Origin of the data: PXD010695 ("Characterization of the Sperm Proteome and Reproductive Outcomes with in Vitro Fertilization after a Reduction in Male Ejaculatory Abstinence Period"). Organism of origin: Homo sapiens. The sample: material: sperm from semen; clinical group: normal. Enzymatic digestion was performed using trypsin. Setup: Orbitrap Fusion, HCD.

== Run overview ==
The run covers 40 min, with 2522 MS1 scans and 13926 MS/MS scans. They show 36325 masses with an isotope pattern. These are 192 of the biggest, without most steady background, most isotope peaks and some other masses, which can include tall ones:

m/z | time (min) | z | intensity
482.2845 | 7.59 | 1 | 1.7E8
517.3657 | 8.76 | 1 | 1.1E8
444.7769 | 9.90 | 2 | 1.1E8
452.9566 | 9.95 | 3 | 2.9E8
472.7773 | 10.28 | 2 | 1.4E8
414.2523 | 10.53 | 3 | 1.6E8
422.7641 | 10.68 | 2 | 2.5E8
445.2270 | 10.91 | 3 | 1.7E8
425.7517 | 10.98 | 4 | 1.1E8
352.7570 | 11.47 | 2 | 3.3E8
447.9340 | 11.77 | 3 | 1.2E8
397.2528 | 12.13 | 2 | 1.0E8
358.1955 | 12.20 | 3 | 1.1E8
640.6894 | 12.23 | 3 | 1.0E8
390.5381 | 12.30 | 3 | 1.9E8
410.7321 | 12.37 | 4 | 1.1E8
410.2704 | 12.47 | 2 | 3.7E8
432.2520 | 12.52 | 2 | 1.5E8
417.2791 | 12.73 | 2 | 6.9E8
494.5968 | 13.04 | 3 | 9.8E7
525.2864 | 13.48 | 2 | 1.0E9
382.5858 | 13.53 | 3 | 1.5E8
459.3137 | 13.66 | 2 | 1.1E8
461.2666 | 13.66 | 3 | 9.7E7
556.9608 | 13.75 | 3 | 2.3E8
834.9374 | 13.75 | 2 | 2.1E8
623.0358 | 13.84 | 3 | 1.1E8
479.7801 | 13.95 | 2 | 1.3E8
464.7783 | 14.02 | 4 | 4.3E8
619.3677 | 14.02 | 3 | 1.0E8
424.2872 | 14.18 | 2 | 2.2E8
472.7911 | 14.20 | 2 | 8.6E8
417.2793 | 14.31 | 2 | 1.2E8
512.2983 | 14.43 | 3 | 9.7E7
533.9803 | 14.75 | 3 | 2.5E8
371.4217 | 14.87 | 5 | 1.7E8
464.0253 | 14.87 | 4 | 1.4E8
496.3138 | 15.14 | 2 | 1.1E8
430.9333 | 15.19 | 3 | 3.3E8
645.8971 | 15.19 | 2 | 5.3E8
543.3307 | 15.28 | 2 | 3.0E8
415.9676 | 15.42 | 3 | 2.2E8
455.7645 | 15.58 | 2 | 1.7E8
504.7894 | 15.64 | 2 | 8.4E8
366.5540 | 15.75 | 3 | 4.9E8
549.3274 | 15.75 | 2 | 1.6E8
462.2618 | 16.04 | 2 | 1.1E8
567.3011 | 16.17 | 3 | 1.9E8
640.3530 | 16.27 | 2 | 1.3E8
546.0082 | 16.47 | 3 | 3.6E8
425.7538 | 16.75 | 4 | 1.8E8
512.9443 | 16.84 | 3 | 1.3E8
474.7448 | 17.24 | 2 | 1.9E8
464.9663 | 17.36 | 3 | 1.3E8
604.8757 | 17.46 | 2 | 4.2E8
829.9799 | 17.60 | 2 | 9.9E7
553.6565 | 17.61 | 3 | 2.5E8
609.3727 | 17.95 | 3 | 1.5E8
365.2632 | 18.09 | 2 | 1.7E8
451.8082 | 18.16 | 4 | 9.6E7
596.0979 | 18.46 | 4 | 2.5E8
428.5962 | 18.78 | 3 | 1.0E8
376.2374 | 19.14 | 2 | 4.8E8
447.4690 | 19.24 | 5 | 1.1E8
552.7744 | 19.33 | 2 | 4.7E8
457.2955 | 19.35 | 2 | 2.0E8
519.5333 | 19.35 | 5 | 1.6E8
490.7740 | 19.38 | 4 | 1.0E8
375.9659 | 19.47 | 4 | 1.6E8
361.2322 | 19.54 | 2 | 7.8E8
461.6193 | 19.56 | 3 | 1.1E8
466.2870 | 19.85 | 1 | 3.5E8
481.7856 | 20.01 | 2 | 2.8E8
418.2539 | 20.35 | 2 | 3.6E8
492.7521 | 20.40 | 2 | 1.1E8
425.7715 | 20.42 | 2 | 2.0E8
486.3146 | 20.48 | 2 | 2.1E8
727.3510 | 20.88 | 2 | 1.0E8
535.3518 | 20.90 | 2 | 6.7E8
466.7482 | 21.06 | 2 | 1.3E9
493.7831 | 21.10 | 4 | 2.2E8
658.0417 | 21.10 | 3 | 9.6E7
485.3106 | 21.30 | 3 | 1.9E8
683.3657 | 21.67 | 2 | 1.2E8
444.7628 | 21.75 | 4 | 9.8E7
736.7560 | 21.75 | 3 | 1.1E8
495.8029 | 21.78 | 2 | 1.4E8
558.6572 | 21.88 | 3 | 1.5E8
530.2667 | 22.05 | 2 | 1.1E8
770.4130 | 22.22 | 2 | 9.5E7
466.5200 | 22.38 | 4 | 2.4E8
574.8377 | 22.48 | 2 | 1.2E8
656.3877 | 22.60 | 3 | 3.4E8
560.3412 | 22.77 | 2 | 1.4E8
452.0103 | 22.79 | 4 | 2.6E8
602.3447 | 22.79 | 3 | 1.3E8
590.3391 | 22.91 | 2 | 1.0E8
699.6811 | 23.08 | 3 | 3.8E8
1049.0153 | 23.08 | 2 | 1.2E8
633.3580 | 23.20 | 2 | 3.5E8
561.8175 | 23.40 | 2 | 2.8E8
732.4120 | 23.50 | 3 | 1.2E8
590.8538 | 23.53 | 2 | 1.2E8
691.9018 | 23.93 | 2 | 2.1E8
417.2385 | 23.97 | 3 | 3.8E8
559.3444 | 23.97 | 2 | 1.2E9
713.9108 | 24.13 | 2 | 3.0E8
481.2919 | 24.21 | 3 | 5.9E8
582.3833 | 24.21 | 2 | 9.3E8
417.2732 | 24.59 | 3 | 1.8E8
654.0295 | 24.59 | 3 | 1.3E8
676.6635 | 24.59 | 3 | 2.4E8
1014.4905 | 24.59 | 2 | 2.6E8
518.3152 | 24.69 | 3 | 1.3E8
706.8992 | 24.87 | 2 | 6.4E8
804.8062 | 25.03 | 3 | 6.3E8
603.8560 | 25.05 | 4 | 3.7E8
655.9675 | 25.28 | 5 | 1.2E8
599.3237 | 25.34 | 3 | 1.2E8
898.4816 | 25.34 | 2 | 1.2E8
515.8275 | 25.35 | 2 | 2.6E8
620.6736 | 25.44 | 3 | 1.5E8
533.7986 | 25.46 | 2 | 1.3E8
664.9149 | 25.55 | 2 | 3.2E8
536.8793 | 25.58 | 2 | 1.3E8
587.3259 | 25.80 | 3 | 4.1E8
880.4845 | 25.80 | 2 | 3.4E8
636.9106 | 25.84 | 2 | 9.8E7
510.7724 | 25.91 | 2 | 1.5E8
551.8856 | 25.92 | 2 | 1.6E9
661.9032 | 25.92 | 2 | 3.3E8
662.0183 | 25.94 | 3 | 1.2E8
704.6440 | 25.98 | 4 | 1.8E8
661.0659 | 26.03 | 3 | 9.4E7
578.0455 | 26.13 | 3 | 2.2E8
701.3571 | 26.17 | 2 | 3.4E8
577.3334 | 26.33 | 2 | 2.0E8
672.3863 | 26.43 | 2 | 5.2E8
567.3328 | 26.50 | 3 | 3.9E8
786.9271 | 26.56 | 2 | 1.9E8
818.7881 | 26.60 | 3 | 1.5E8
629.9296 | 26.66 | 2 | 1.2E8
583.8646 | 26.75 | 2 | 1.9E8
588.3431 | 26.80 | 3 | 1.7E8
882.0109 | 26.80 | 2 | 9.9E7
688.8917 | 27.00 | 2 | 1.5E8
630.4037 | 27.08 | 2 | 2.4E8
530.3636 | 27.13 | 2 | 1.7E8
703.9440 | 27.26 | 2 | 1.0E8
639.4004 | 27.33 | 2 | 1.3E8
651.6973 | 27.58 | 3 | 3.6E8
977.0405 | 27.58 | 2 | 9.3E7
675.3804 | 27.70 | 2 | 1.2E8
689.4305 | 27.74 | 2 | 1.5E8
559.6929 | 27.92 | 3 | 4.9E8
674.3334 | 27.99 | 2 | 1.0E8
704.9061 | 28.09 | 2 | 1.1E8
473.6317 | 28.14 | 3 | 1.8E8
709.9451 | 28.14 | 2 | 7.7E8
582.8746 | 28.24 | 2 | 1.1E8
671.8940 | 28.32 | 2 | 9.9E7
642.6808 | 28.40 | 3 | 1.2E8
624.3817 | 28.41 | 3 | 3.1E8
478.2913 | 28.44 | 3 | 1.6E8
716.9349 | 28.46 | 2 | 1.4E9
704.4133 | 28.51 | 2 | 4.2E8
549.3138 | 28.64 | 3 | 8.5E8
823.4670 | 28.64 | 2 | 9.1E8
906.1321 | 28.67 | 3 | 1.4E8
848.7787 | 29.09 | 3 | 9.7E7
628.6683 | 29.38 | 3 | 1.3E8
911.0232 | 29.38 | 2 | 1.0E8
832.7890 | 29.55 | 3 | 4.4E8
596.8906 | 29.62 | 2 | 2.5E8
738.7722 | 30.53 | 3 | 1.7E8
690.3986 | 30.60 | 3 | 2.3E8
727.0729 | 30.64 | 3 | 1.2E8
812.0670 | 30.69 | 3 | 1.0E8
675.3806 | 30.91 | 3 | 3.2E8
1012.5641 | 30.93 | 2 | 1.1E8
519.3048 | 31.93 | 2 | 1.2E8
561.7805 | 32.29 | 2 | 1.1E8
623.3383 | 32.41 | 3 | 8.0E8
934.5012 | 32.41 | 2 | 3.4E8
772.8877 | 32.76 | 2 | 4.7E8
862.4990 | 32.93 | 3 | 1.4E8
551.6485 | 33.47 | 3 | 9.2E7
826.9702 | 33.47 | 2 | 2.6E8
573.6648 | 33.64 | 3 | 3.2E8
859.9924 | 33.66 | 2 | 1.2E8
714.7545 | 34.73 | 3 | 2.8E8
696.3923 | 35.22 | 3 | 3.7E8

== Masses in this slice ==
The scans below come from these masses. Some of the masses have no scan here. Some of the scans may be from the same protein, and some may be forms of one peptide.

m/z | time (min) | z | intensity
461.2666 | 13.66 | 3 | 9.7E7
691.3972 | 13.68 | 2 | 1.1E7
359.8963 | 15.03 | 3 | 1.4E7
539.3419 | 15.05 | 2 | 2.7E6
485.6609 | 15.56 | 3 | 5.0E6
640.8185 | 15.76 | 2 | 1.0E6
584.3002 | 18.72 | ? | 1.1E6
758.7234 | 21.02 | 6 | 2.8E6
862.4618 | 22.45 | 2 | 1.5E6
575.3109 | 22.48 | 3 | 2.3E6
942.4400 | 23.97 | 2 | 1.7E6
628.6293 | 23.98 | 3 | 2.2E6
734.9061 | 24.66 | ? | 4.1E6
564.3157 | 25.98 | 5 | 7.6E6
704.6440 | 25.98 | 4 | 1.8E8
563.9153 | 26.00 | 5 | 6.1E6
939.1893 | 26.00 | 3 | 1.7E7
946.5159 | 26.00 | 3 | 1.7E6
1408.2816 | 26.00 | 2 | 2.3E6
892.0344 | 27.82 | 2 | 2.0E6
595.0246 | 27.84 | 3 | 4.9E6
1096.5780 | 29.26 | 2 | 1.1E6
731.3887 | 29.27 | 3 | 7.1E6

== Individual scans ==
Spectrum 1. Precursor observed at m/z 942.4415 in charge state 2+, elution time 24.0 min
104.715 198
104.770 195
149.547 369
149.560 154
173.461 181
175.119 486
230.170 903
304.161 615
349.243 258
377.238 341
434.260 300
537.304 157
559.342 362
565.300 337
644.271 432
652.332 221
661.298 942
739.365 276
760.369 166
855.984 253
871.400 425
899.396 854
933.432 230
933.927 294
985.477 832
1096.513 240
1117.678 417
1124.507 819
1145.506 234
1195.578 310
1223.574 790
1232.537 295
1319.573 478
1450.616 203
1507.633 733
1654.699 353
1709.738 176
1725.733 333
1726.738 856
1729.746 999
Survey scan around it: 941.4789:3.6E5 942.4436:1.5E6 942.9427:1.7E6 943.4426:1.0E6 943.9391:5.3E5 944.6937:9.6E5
Peak labels:
| m/z | ion |
|---|---|
| 175.119 | y1 |
| 230.170 | intact tag |
| 304.161 | y2 |
| 349.243 | a1 |
| 377.238 | b1 |
| 434.260 | b2 |
| 537.304 | a3 |
| 565.300 | b3 |
| 644.271 | y5-NH3 |
| 652.332 | b4 |
| 661.298 | y5 |
| 739.365 | b5 |
| 760.369 | y6 |
| 871.400 | y7-NH3 |
| 899.396 | b6 |
| 933.432 | p-H2O++ |
| 933.927 | p-NH3++ |
| 985.477 | y8 |
| 1096.513 | a8 |
| 1124.507 | b8 |
| 1145.506 | y9 |
| 1195.578 | a9 |
| 1223.574 | b9 |
| 1232.537 | y10 |
| 1319.573 | y11 |
| 1450.616 | y12 |
| 1507.633 | y13 |
| 1709.738 | b13 |
Top candidate: (tmt)-FGMSSC(cam)PQVPMEER
Match confidence: near certain, 99%

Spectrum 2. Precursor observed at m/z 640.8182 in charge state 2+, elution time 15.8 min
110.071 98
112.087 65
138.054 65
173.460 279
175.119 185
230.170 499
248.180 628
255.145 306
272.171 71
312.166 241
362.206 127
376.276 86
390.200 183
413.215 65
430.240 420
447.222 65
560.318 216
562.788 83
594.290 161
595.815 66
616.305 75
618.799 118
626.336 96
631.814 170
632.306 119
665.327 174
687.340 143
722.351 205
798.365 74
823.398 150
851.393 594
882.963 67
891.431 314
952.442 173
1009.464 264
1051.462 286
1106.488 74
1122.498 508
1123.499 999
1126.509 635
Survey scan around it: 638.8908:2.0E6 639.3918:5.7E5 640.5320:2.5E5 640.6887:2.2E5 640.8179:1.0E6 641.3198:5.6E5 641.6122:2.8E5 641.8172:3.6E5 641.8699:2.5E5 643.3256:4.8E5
Peak labels:
| m/z | ion |
|---|---|
| 112.087 | Imm-R-NH3 |
| 175.119 | y1 |
| 230.170 | intact tag |
| 255.145 | y2-NH3 |
| 272.171 | y2 |
| 312.166 | y3-NH3 |
| 362.206 | a1 |
| 390.200 | b1 |
| 413.215 | y4-NH3 |
| 430.240 | y4 |
| 447.222 | b2 |
| 594.290 | b3 |
| 616.305 | y6 |
| 631.814 | p-H2O++ |
| 632.306 | p-NH3++ |
| 665.327 | b4 |
| 687.340 | y7 |
| 722.351 | b5 |
| 823.398 | a6 |
| 851.393 | b6 |
| 891.431 | y9 |
| 952.442 | b7 |
| 1009.464 | b8 |
Top candidate: (tmt)-C(cam)GFAGETGPR
Match confidence: near certain, 99%

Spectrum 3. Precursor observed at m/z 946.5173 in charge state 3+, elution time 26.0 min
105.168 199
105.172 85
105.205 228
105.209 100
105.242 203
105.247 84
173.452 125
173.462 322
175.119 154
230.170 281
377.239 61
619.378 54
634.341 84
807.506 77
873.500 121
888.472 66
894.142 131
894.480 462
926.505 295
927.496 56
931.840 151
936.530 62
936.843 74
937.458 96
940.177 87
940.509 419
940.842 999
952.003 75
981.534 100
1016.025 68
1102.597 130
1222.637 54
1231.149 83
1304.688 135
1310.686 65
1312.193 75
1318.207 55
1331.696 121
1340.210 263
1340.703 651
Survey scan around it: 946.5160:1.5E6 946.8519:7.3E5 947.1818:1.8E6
Peak labels:
| m/z | ion |
|---|---|
| 175.119 | y1 |
| 230.170 | intact tag |
| 377.239 | b1 |
| 634.341 | b3 |
| 807.506 | y4 |
| 936.530 | y5 |
| 940.509 | p-H2O+++ |
| 940.842 | p-NH3+++ |
| 981.534 | y12++ |
| 1016.025 | b13++ |
| 1102.597 | y14++ |
| 1222.637 | y16-NH3++ |
| 1231.149 | y16++ |
Top candidate: (tmt)-FQELESETLK(tmt)SEEFQK(tmt)R plus a sodium ion in place of a proton (+21.982 Da), site not determined
Match confidence: toss-up, 40%

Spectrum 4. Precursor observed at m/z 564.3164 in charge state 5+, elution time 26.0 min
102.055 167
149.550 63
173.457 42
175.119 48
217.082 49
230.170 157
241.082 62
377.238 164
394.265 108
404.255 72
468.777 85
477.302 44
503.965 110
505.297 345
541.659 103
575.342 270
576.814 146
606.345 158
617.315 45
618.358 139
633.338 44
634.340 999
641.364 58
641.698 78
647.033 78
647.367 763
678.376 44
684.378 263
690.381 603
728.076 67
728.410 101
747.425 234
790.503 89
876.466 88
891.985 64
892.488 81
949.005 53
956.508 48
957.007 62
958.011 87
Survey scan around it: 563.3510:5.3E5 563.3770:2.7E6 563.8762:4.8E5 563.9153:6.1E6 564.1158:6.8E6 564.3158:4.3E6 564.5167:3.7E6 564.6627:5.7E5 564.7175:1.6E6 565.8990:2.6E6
Peak labels:
| m/z | ion |
|---|---|
| 102.055 | Imm-E |
| 175.119 | y1 |
| 217.082 | internal ES |
| 230.170 | intact tag |
| 377.238 | b1 |
| 404.255 | y4++ |
| 468.777 | y5++ |
| 477.302 | a2 |
| 503.965 | y8+++ |
| 505.297 | b2 |
| 541.659 | y9+++ |
| 575.342 | y10+++ |
| 576.814 | y7++ |
| 606.345 | a3 |
| 617.315 | b3-NH3 |
| 618.358 | y11+++ |
| 634.340 | b3 |
| 647.367 | y12+++ |
| 690.381 | y13+++ |
| 728.076 | y14+++ |
| 728.410 | y14+++ isotope |
| 747.425 | b4 |
| 876.466 | b5 |
Top candidate: (tmt)-FQELESETLK(tmt)SEEFQK(tmt)R via the M+2 peak
Match confidence: near certain, 99%

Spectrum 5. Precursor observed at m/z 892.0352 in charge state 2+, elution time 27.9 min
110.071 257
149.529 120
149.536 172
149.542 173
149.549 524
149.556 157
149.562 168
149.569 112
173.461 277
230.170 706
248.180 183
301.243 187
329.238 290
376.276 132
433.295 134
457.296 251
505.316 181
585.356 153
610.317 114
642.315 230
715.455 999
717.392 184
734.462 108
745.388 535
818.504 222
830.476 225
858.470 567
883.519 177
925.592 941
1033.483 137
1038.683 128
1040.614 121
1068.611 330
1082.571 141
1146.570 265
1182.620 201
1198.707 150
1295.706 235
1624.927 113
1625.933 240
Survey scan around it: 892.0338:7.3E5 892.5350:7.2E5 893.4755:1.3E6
Peak labels:
| m/z | ion |
|---|---|
| 230.170 | intact tag |
| 301.243 | a1 |
| 329.238 | b1 |
| 457.296 | b2 |
| 505.316 | y2 |
| 585.356 | b3 |
| 715.455 | y4 |
| 717.392 | a4 |
| 745.388 | b4 |
| 818.504 | b10++ |
| 830.476 | a5 |
| 858.470 | b5 |
| 883.519 | p-NH3++ |
| 925.592 | y6 |
| 1038.683 | y7 |
| 1040.614 | a7 |
| 1068.611 | b7 |
| 1198.707 | y8 |
Top candidate: (tmt)-VQQC(cam)IPLPLK(tmt)E
Match confidence: near certain, 99%

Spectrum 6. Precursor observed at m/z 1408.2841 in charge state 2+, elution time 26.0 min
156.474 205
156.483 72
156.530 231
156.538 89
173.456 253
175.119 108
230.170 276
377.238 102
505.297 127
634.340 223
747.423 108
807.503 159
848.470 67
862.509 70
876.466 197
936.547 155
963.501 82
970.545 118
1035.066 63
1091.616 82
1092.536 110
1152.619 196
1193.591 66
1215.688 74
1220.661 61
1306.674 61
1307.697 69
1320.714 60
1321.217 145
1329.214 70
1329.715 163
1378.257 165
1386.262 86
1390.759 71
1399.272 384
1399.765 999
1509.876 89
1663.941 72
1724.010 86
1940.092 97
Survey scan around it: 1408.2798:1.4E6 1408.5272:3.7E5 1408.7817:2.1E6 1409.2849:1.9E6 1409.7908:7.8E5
Peak labels:
| m/z | ion |
|---|---|
| 175.119 | y1 |
| 230.170 | intact tag |
| 377.238 | b1 |
| 505.297 | b2 |
| 634.340 | b3 |
| 747.423 | b4 |
| 807.503 | y4 |
| 848.470 | a5 |
| 862.509 | y10++ |
| 876.466 | b5 |
| 936.547 | y5 |
| 963.501 | b6 |
| 970.545 | y12++ |
| 1035.066 | y13++ |
| 1091.616 | y14++ |
| 1092.536 | b7 |
| 1152.619 | y7 |
| 1193.591 | b8 |
| 1306.674 | b9 |
| 1321.217 | b16++ |
| 1399.272 | p-H2O++ |
| 1399.765 | p-NH3++ |
| 1509.876 | y8 |
| 1663.941 | b10 |
| 1724.010 | y10 |
| 1940.092 | y12 |
Top candidate: (tmt)-FQELESETLK(tmt)SEEFQK(tmt)R
Match confidence: near certain, 99%

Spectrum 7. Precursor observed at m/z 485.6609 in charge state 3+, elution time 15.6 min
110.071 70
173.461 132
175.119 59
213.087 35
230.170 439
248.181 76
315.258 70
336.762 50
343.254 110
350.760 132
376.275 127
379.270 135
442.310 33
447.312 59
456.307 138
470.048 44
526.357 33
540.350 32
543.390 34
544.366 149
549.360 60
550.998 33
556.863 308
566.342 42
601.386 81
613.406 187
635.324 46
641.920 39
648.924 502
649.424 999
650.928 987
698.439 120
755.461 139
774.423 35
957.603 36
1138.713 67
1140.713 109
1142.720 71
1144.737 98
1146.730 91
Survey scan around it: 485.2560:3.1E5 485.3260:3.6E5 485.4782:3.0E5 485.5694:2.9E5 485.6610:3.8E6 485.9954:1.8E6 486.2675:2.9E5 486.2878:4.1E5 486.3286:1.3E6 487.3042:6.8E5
Peak labels:
| m/z | ion |
|---|---|
| 230.170 | intact tag |
| 315.258 | a1 |
| 343.254 | b1 |
| 350.760 | b2++ |
| 376.275 | y1 |
| 379.270 | b3++ |
| 447.312 | y2 |
| 456.307 | b5++ |
| 526.357 | y3-H2O |
| 540.350 | b7++ |
| 544.366 | y3 |
| 556.863 | y7++ |
| 601.386 | y4 |
| 698.439 | y5 |
| 755.461 | y6 |
Top candidate: (tmt)-IK(tmt)GPGPAK(tmt)
Match confidence: near certain, 99%

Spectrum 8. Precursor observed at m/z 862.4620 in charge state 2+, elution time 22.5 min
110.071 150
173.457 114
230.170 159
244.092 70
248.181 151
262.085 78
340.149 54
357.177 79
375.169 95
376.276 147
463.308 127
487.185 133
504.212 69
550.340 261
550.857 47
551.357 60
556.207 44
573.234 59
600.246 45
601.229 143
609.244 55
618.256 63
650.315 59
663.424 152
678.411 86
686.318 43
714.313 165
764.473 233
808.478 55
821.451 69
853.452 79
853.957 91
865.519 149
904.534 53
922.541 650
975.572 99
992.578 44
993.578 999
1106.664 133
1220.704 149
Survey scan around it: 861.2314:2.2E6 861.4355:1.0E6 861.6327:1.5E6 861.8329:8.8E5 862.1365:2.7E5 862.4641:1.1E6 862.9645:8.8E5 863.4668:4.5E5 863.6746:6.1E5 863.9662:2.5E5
Peak labels:
| m/z | ion |
|---|---|
| 230.170 | intact tag |
| 244.092 | b2 |
| 262.085 | internal M(ox)N |
| 340.149 | b3-NH3 |
| 357.177 | b3 |
| 375.169 | internal LM(ox)N |
| 376.276 | y1 |
| 463.308 | y2 |
| 487.185 | b4-NH3 |
| 504.212 | b4 |
| 550.340 | y3 |
| 600.246 | b5-H2O |
| 601.229 | b5-NH3 |
| 618.256 | b5 |
| 663.424 | y4 |
| 714.313 | b6-NH3 |
| 764.473 | y5 |
| 853.452 | p-H2O++ |
| 853.957 | p-H2O++ isotope |
| 865.519 | y6 |
| 904.534 | y7-H2O |
| 922.541 | y7 |
| 975.572 | y8-H2O |
| 993.578 | y8 |
| 1106.664 | y9 |
| 1220.704 | y10 |
Top candidate: QDLM(ox)NIAGTTLSSK(tmt)
Match confidence: near certain, 99%

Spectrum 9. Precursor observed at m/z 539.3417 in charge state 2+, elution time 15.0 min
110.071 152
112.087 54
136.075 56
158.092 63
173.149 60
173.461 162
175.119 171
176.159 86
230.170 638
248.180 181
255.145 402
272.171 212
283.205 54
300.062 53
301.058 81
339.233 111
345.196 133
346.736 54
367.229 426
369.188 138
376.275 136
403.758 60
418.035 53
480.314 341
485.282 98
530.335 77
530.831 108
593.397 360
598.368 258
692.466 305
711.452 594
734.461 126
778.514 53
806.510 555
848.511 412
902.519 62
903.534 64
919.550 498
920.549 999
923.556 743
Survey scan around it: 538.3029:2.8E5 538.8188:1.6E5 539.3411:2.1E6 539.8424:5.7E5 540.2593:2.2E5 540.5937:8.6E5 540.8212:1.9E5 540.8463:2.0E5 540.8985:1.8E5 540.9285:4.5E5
Peak labels:
| m/z | ion |
|---|---|
| 110.071 | Imm-H |
| 112.087 | Imm-R-NH3 |
| 158.092 | y1-NH3 |
| 175.119 | y1 |
| 230.170 | intact tag |
| 255.145 | y2-NH3 |
| 272.171 | y2 |
| 339.233 | a1 |
| 346.736 | b4++ |
| 367.229 | b1 |
| 369.188 | y3-NH3 |
| 403.758 | b5++ |
| 480.314 | b2 |
| 485.282 | y4 |
| 530.335 | p-H2O++ |
| 530.831 | p-NH3++ |
| 593.397 | b3 |
| 598.368 | y5 |
| 692.466 | b4 |
| 711.452 | y6 |
| 778.514 | a5 |
| 806.510 | b5 |
Top candidate: (tmt)-HLLVNPR
Match confidence: near certain, 99%

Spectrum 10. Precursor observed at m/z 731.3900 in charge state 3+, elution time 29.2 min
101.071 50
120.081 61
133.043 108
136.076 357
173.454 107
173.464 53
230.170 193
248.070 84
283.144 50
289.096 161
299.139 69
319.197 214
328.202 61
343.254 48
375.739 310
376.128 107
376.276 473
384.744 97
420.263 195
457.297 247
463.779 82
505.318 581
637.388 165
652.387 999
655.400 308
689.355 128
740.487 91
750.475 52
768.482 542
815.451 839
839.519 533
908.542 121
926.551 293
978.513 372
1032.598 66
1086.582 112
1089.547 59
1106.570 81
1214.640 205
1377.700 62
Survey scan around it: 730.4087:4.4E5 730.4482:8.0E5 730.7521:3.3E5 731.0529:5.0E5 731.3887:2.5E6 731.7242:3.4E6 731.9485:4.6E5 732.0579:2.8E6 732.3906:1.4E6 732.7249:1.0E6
Peak labels:
| m/z | ion |
|---|---|
| 101.071 | Imm-Q |
| 120.081 | Imm-F |
| 133.043 | Imm-C(cam) |
| 136.076 | Imm-Y |
| 230.170 | intact tag |
| 248.070 | internal SC(cam) |
| 289.096 | internal C(cam)Q |
| 343.254 | b1 |
| 376.128 | internal SC(cam)Q |
| 376.276 | y1 |
| 457.297 | b2 |
| 505.318 | y2 |
| 637.388 | b4-H2O |
| 652.387 | y3 |
| 655.400 | b4 |
| 740.487 | a5 |
| 750.475 | b5-H2O |
| 768.482 | b5 |
| 815.451 | y4 |
| 839.519 | b6 |
| 908.542 | b7-H2O |
| 926.551 | b7 |
| 978.513 | y5 |
| 1086.582 | b8 |
| 1089.547 | y6-NH3 |
| 1106.570 | y6 |
| 1214.640 | b9 |
| 1377.700 | b10 |
Top candidate: (tmt)-LNPTLASC(cam)QYYFEK(tmt)
Match confidence: near certain, 99%

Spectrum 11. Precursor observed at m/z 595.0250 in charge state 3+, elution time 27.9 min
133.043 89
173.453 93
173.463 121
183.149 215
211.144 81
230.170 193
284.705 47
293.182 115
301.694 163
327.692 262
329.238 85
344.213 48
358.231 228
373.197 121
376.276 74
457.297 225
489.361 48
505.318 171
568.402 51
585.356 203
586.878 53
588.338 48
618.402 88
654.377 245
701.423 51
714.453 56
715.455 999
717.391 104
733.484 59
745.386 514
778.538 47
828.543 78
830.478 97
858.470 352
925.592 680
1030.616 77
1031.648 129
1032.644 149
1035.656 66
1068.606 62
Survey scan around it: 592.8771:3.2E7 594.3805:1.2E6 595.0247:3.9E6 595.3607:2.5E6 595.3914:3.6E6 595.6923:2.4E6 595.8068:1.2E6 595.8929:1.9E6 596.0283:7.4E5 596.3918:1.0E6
The same neutral mass as scan 5, in a different charge state and at about the same time. Shared peaks include that scan's b2, b3, b4, b5, b7, y2, y4 and y6.
Peak labels:
| m/z | ion |
|---|---|
| 133.043 | Imm-C(cam) |
| 183.149 | internal IP-CO |
| 211.144 | internal IP |
| 230.170 | intact tag |
| 329.238 | b1 |
| 358.231 | y4++ |
| 457.297 | b2 |
| 505.318 | y2 |
| 568.402 | internal PLK(tmt) |
| 585.356 | b3 |
| 618.402 | y3 |
| 715.455 | y4 |
| 717.391 | a4 |
| 745.386 | b4 |
| 778.538 | internal PLPLK(tmt) |
| 828.543 | y5 |
| 830.478 | a5 |
| 858.470 | b5 |
| 925.592 | y6 |
| 1068.606 | b7 |
Top candidate: (tmt)-VQQC(cam)IPLPLK(tmt)E
Match confidence: near certain, 99%

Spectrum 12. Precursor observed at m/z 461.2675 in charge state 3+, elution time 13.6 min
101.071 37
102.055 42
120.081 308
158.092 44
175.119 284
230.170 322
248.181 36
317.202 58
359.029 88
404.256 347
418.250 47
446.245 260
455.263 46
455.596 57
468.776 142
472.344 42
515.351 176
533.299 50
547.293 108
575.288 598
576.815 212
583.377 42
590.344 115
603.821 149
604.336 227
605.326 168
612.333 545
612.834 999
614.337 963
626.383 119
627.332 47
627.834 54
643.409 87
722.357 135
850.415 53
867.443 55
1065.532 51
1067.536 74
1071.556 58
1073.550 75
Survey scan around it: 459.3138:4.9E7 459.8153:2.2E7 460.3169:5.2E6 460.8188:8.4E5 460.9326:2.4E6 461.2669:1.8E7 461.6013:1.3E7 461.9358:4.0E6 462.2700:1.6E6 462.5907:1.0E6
Peak labels:
| m/z | ion |
|---|---|
| 101.071 | Imm-Q |
| 102.055 | Imm-E |
| 120.081 | Imm-F |
| 158.092 | y1-NH3 |
| 175.119 | y1 |
| 230.170 | intact tag |
| 317.202 | b1 |
| 404.256 | y4++ |
| 418.250 | a2 |
| 446.245 | b2 |
| 455.263 | p-H2O+++ |
| 455.596 | p-H2O+++ isotope |
| 468.776 | y5++ |
| 515.351 | y2-NH3 |
| 533.299 | y6++ |
| 547.293 | a3 |
| 575.288 | b3 |
| 604.336 | b6++ |
| 643.409 | y3-NH3 |
| 722.357 | b4 |
| 850.415 | b5 |
Top candidate: (tmt)-SEEFQK(tmt)R
Match confidence: near certain, 99%

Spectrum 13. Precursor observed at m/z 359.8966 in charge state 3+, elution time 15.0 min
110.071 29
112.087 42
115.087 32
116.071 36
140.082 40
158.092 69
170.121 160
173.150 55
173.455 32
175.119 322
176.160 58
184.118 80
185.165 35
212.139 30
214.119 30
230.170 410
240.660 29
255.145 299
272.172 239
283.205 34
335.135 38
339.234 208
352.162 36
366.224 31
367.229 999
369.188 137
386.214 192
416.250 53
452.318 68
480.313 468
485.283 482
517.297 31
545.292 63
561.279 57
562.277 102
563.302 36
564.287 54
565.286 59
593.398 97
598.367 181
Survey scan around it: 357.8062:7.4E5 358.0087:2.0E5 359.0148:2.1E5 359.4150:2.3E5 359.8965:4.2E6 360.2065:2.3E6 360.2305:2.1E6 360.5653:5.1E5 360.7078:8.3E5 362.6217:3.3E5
Same neutral mass as scan 9, at another charge and at about the same time. The peaks in common include scan 9's b1, b2, b3, y1, y2, y4 and y5.
Peak labels:
| m/z | ion |
|---|---|
| 110.071 | Imm-H |
| 112.087 | Imm-R-NH3 |
| 158.092 | y1-NH3 |
| 175.119 | y1 |
| 184.118 | b1++ |
| 214.119 | internal VN |
| 230.170 | intact tag |
| 240.660 | b2++ |
| 255.145 | y2-NH3 |
| 272.172 | y2 |
| 339.234 | a1 |
| 367.229 | b1 |
| 369.188 | y3-NH3 |
| 386.214 | y3 |
| 452.318 | a2 |
| 480.313 | b2 |
| 485.283 | y4 |
| 593.398 | b3 |
| 598.367 | y5 |
Top candidate: (tmt)-HLLVNPR
Match confidence: near certain, 99%

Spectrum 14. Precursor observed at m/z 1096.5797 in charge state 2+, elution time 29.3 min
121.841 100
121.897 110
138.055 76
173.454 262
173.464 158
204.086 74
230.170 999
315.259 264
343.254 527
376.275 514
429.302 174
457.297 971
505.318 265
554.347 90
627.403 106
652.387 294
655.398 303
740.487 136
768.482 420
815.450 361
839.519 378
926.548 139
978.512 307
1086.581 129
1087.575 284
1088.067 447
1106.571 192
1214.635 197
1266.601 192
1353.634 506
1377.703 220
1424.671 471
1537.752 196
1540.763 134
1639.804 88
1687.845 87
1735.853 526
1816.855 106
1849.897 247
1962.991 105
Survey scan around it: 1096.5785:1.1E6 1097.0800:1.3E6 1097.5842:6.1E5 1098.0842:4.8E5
Same neutral mass as scan 10, at another charge and at about the same time. Recurring here: that scan's b9, b10, y1, y2, y3, y4, y5 and y6.
Peak labels:
| m/z | ion |
|---|---|
| 230.170 | intact tag |
| 315.259 | a1 |
| 343.254 | b1 |
| 376.275 | y1 |
| 429.302 | a2 |
| 457.297 | b2 |
| 505.318 | y2 |
| 554.347 | b3 |
| 627.403 | a4 |
| 652.387 | y3 |
| 655.398 | b4 |
| 740.487 | a5 |
| 768.482 | b5 |
| 815.450 | y4 |
| 839.519 | b6 |
| 926.548 | b7 |
| 978.512 | y5 |
| 1086.581 | b8 |
| 1087.575 | p-H2O++ |
| 1088.067 | p-NH3++ |
| 1106.571 | y6 |
| 1214.635 | b9 |
| 1266.601 | y7 |
| 1353.634 | y8 |
| 1377.703 | b10 |
| 1424.671 | y9 |
| 1537.752 | y10 |
| 1540.763 | b11 |
| 1687.845 | b12 |
| 1735.853 | y12 |
| 1849.897 | y13 |
Top candidate: (tmt)-LNPTLASC(cam)QYYFEK(tmt)
Match confidence: near certain, 99%

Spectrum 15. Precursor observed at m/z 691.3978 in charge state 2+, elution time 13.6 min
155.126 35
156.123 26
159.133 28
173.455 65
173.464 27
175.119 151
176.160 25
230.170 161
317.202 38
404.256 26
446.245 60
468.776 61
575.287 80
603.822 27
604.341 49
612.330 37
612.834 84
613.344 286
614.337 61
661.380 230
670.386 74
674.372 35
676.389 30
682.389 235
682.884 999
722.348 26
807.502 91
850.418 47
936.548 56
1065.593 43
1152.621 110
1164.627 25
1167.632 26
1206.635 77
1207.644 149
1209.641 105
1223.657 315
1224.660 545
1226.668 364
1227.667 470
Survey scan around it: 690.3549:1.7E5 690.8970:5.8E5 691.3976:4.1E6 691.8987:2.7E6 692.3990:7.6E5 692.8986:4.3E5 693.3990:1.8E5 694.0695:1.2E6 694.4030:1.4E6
The same neutral mass as scan 12, in a different charge state and at about the same time. The peaks in common include scan 12's b2, b3, b4, b5, b6++, y1, y4++ and y5++.
Peak labels:
| m/z | ion |
|---|---|
| 175.119 | y1 |
| 230.170 | intact tag |
| 317.202 | b1 |
| 404.256 | y4++ |
| 446.245 | b2 |
| 468.776 | y5++ |
| 575.287 | b3 |
| 604.341 | b6++ |
| 682.389 | p-H2O++ |
| 682.884 | p-NH3++ |
| 722.348 | b4 |
| 807.502 | y4 |
| 850.418 | b5 |
| 936.548 | y5 |
| 1065.593 | y6 |
Top candidate: (tmt)-SEEFQK(tmt)R
Match confidence: near certain, 99%

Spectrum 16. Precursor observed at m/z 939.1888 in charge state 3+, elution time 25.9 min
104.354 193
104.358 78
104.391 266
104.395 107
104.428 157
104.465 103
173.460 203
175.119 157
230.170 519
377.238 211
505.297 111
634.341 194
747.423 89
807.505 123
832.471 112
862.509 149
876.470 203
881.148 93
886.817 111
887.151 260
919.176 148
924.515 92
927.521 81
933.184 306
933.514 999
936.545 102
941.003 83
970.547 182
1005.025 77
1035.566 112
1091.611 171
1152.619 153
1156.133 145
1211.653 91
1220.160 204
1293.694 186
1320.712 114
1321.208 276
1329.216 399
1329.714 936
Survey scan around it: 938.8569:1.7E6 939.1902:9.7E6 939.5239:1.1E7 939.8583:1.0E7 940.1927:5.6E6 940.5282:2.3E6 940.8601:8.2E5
The same neutral mass as scan 6, in a different charge state and at about the same time. The peaks in common include that scan's b16++, y1, y4, y5, y7, y10++, y12++ and y14++.
Peak labels:
| m/z | ion |
|---|---|
| 175.119 | y1 |
| 230.170 | intact tag |
| 377.238 | b1 |
| 505.297 | b2 |
| 634.341 | b3 |
| 747.423 | b4 |
| 807.505 | y4 |
| 832.471 | b10++ |
| 862.509 | y10++ |
| 876.470 | b5 |
| 933.184 | p-H2O+++ |
| 933.514 | p-NH3+++ |
| 936.545 | y5 |
| 970.547 | y12++ |
| 1005.025 | b13++ |
| 1091.611 | y14++ |
| 1152.619 | y7 |
| 1156.133 | y15++ |
| 1211.653 | y16-NH3++ |
| 1220.160 | y16++ |
| 1321.208 | b16++ |
Top candidate: (tmt)-FQELESETLK(tmt)SEEFQK(tmt)R
Match confidence: near certain, 99%

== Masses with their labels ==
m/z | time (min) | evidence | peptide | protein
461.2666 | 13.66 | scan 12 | (tmt)-SEEFQK(tmt)R | ACP3
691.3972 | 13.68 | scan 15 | (tmt)-SEEFQK(tmt)R | ACP3
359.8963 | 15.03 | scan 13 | (tmt)-HLLVNPR | ACTR10
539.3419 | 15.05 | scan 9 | (tmt)-HLLVNPR | ACTR10
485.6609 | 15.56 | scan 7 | (tmt)-IK(tmt)GPGPAK(tmt) | CIMAP1C
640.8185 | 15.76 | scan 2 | (tmt)-C(cam)GFAGETGPR | ACTR10
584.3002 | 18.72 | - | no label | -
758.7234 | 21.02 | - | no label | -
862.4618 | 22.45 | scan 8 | QDLM(ox)NIAGTTLSSK(tmt) | CCT2
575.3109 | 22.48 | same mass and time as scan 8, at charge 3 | QDLM(ox)NIAGTTLSSK(tmt) | CCT2
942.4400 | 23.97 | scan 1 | (tmt)-FGMSSC(cam)PQVPMEER | CIMAP1C
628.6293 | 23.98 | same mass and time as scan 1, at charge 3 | (tmt)-FGMSSC(cam)PQVPMEER | CIMAP1C
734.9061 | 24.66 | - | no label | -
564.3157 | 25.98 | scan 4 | (tmt)-FQELESETLK(tmt)SEEFQK(tmt)R via the M+2 peak | ACP3
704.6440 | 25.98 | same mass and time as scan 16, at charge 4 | (tmt)-FQELESETLK(tmt)SEEFQK(tmt)R | ACP3
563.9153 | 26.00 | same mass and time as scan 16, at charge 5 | (tmt)-FQELESETLK(tmt)SEEFQK(tmt)R | ACP3
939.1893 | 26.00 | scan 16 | (tmt)-FQELESETLK(tmt)SEEFQK(tmt)R | ACP3
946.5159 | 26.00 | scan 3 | (tmt)-FQELESETLK(tmt)SEEFQK(tmt)R plus a sodium ion in place of a proton (+21.982 Da), site not determined (only a guess) | ACP3, if the peptide is right
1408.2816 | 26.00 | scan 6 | (tmt)-FQELESETLK(tmt)SEEFQK(tmt)R | ACP3
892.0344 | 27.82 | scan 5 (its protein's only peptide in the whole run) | (tmt)-VQQC(cam)IPLPLK(tmt)E | IQCF5 (rests on one peptide)
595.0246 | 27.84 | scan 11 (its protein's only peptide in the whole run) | (tmt)-VQQC(cam)IPLPLK(tmt)E | IQCF5 (rests on one peptide)
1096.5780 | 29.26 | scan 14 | (tmt)-LNPTLASC(cam)QYYFEK(tmt) | CIMAP1C
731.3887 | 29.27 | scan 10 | (tmt)-LNPTLASC(cam)QYYFEK(tmt) | CIMAP1C

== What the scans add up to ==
- Scans 1, 7, 10 and 14: 3 peptides of Protein CIMAP1C (CIMAP1C, Q8IXM7). These scans cover residues 38-45, 97-110 and 116-129 of its 274 residues.
- Scans 2, 9 and 13: 2 peptides of Actin-related protein 10 (ACTR10, Q9NZ32). These scans cover residues 27-36 and 79-85 of its 417 residues.
- Scans 4, 6, 12, 15 and 16: 2 peptides of Prostatic acid phosphatase (ACP3, P15309). These scans cover residues 164-180 of its 386 residues. Scan 3 may belong here too.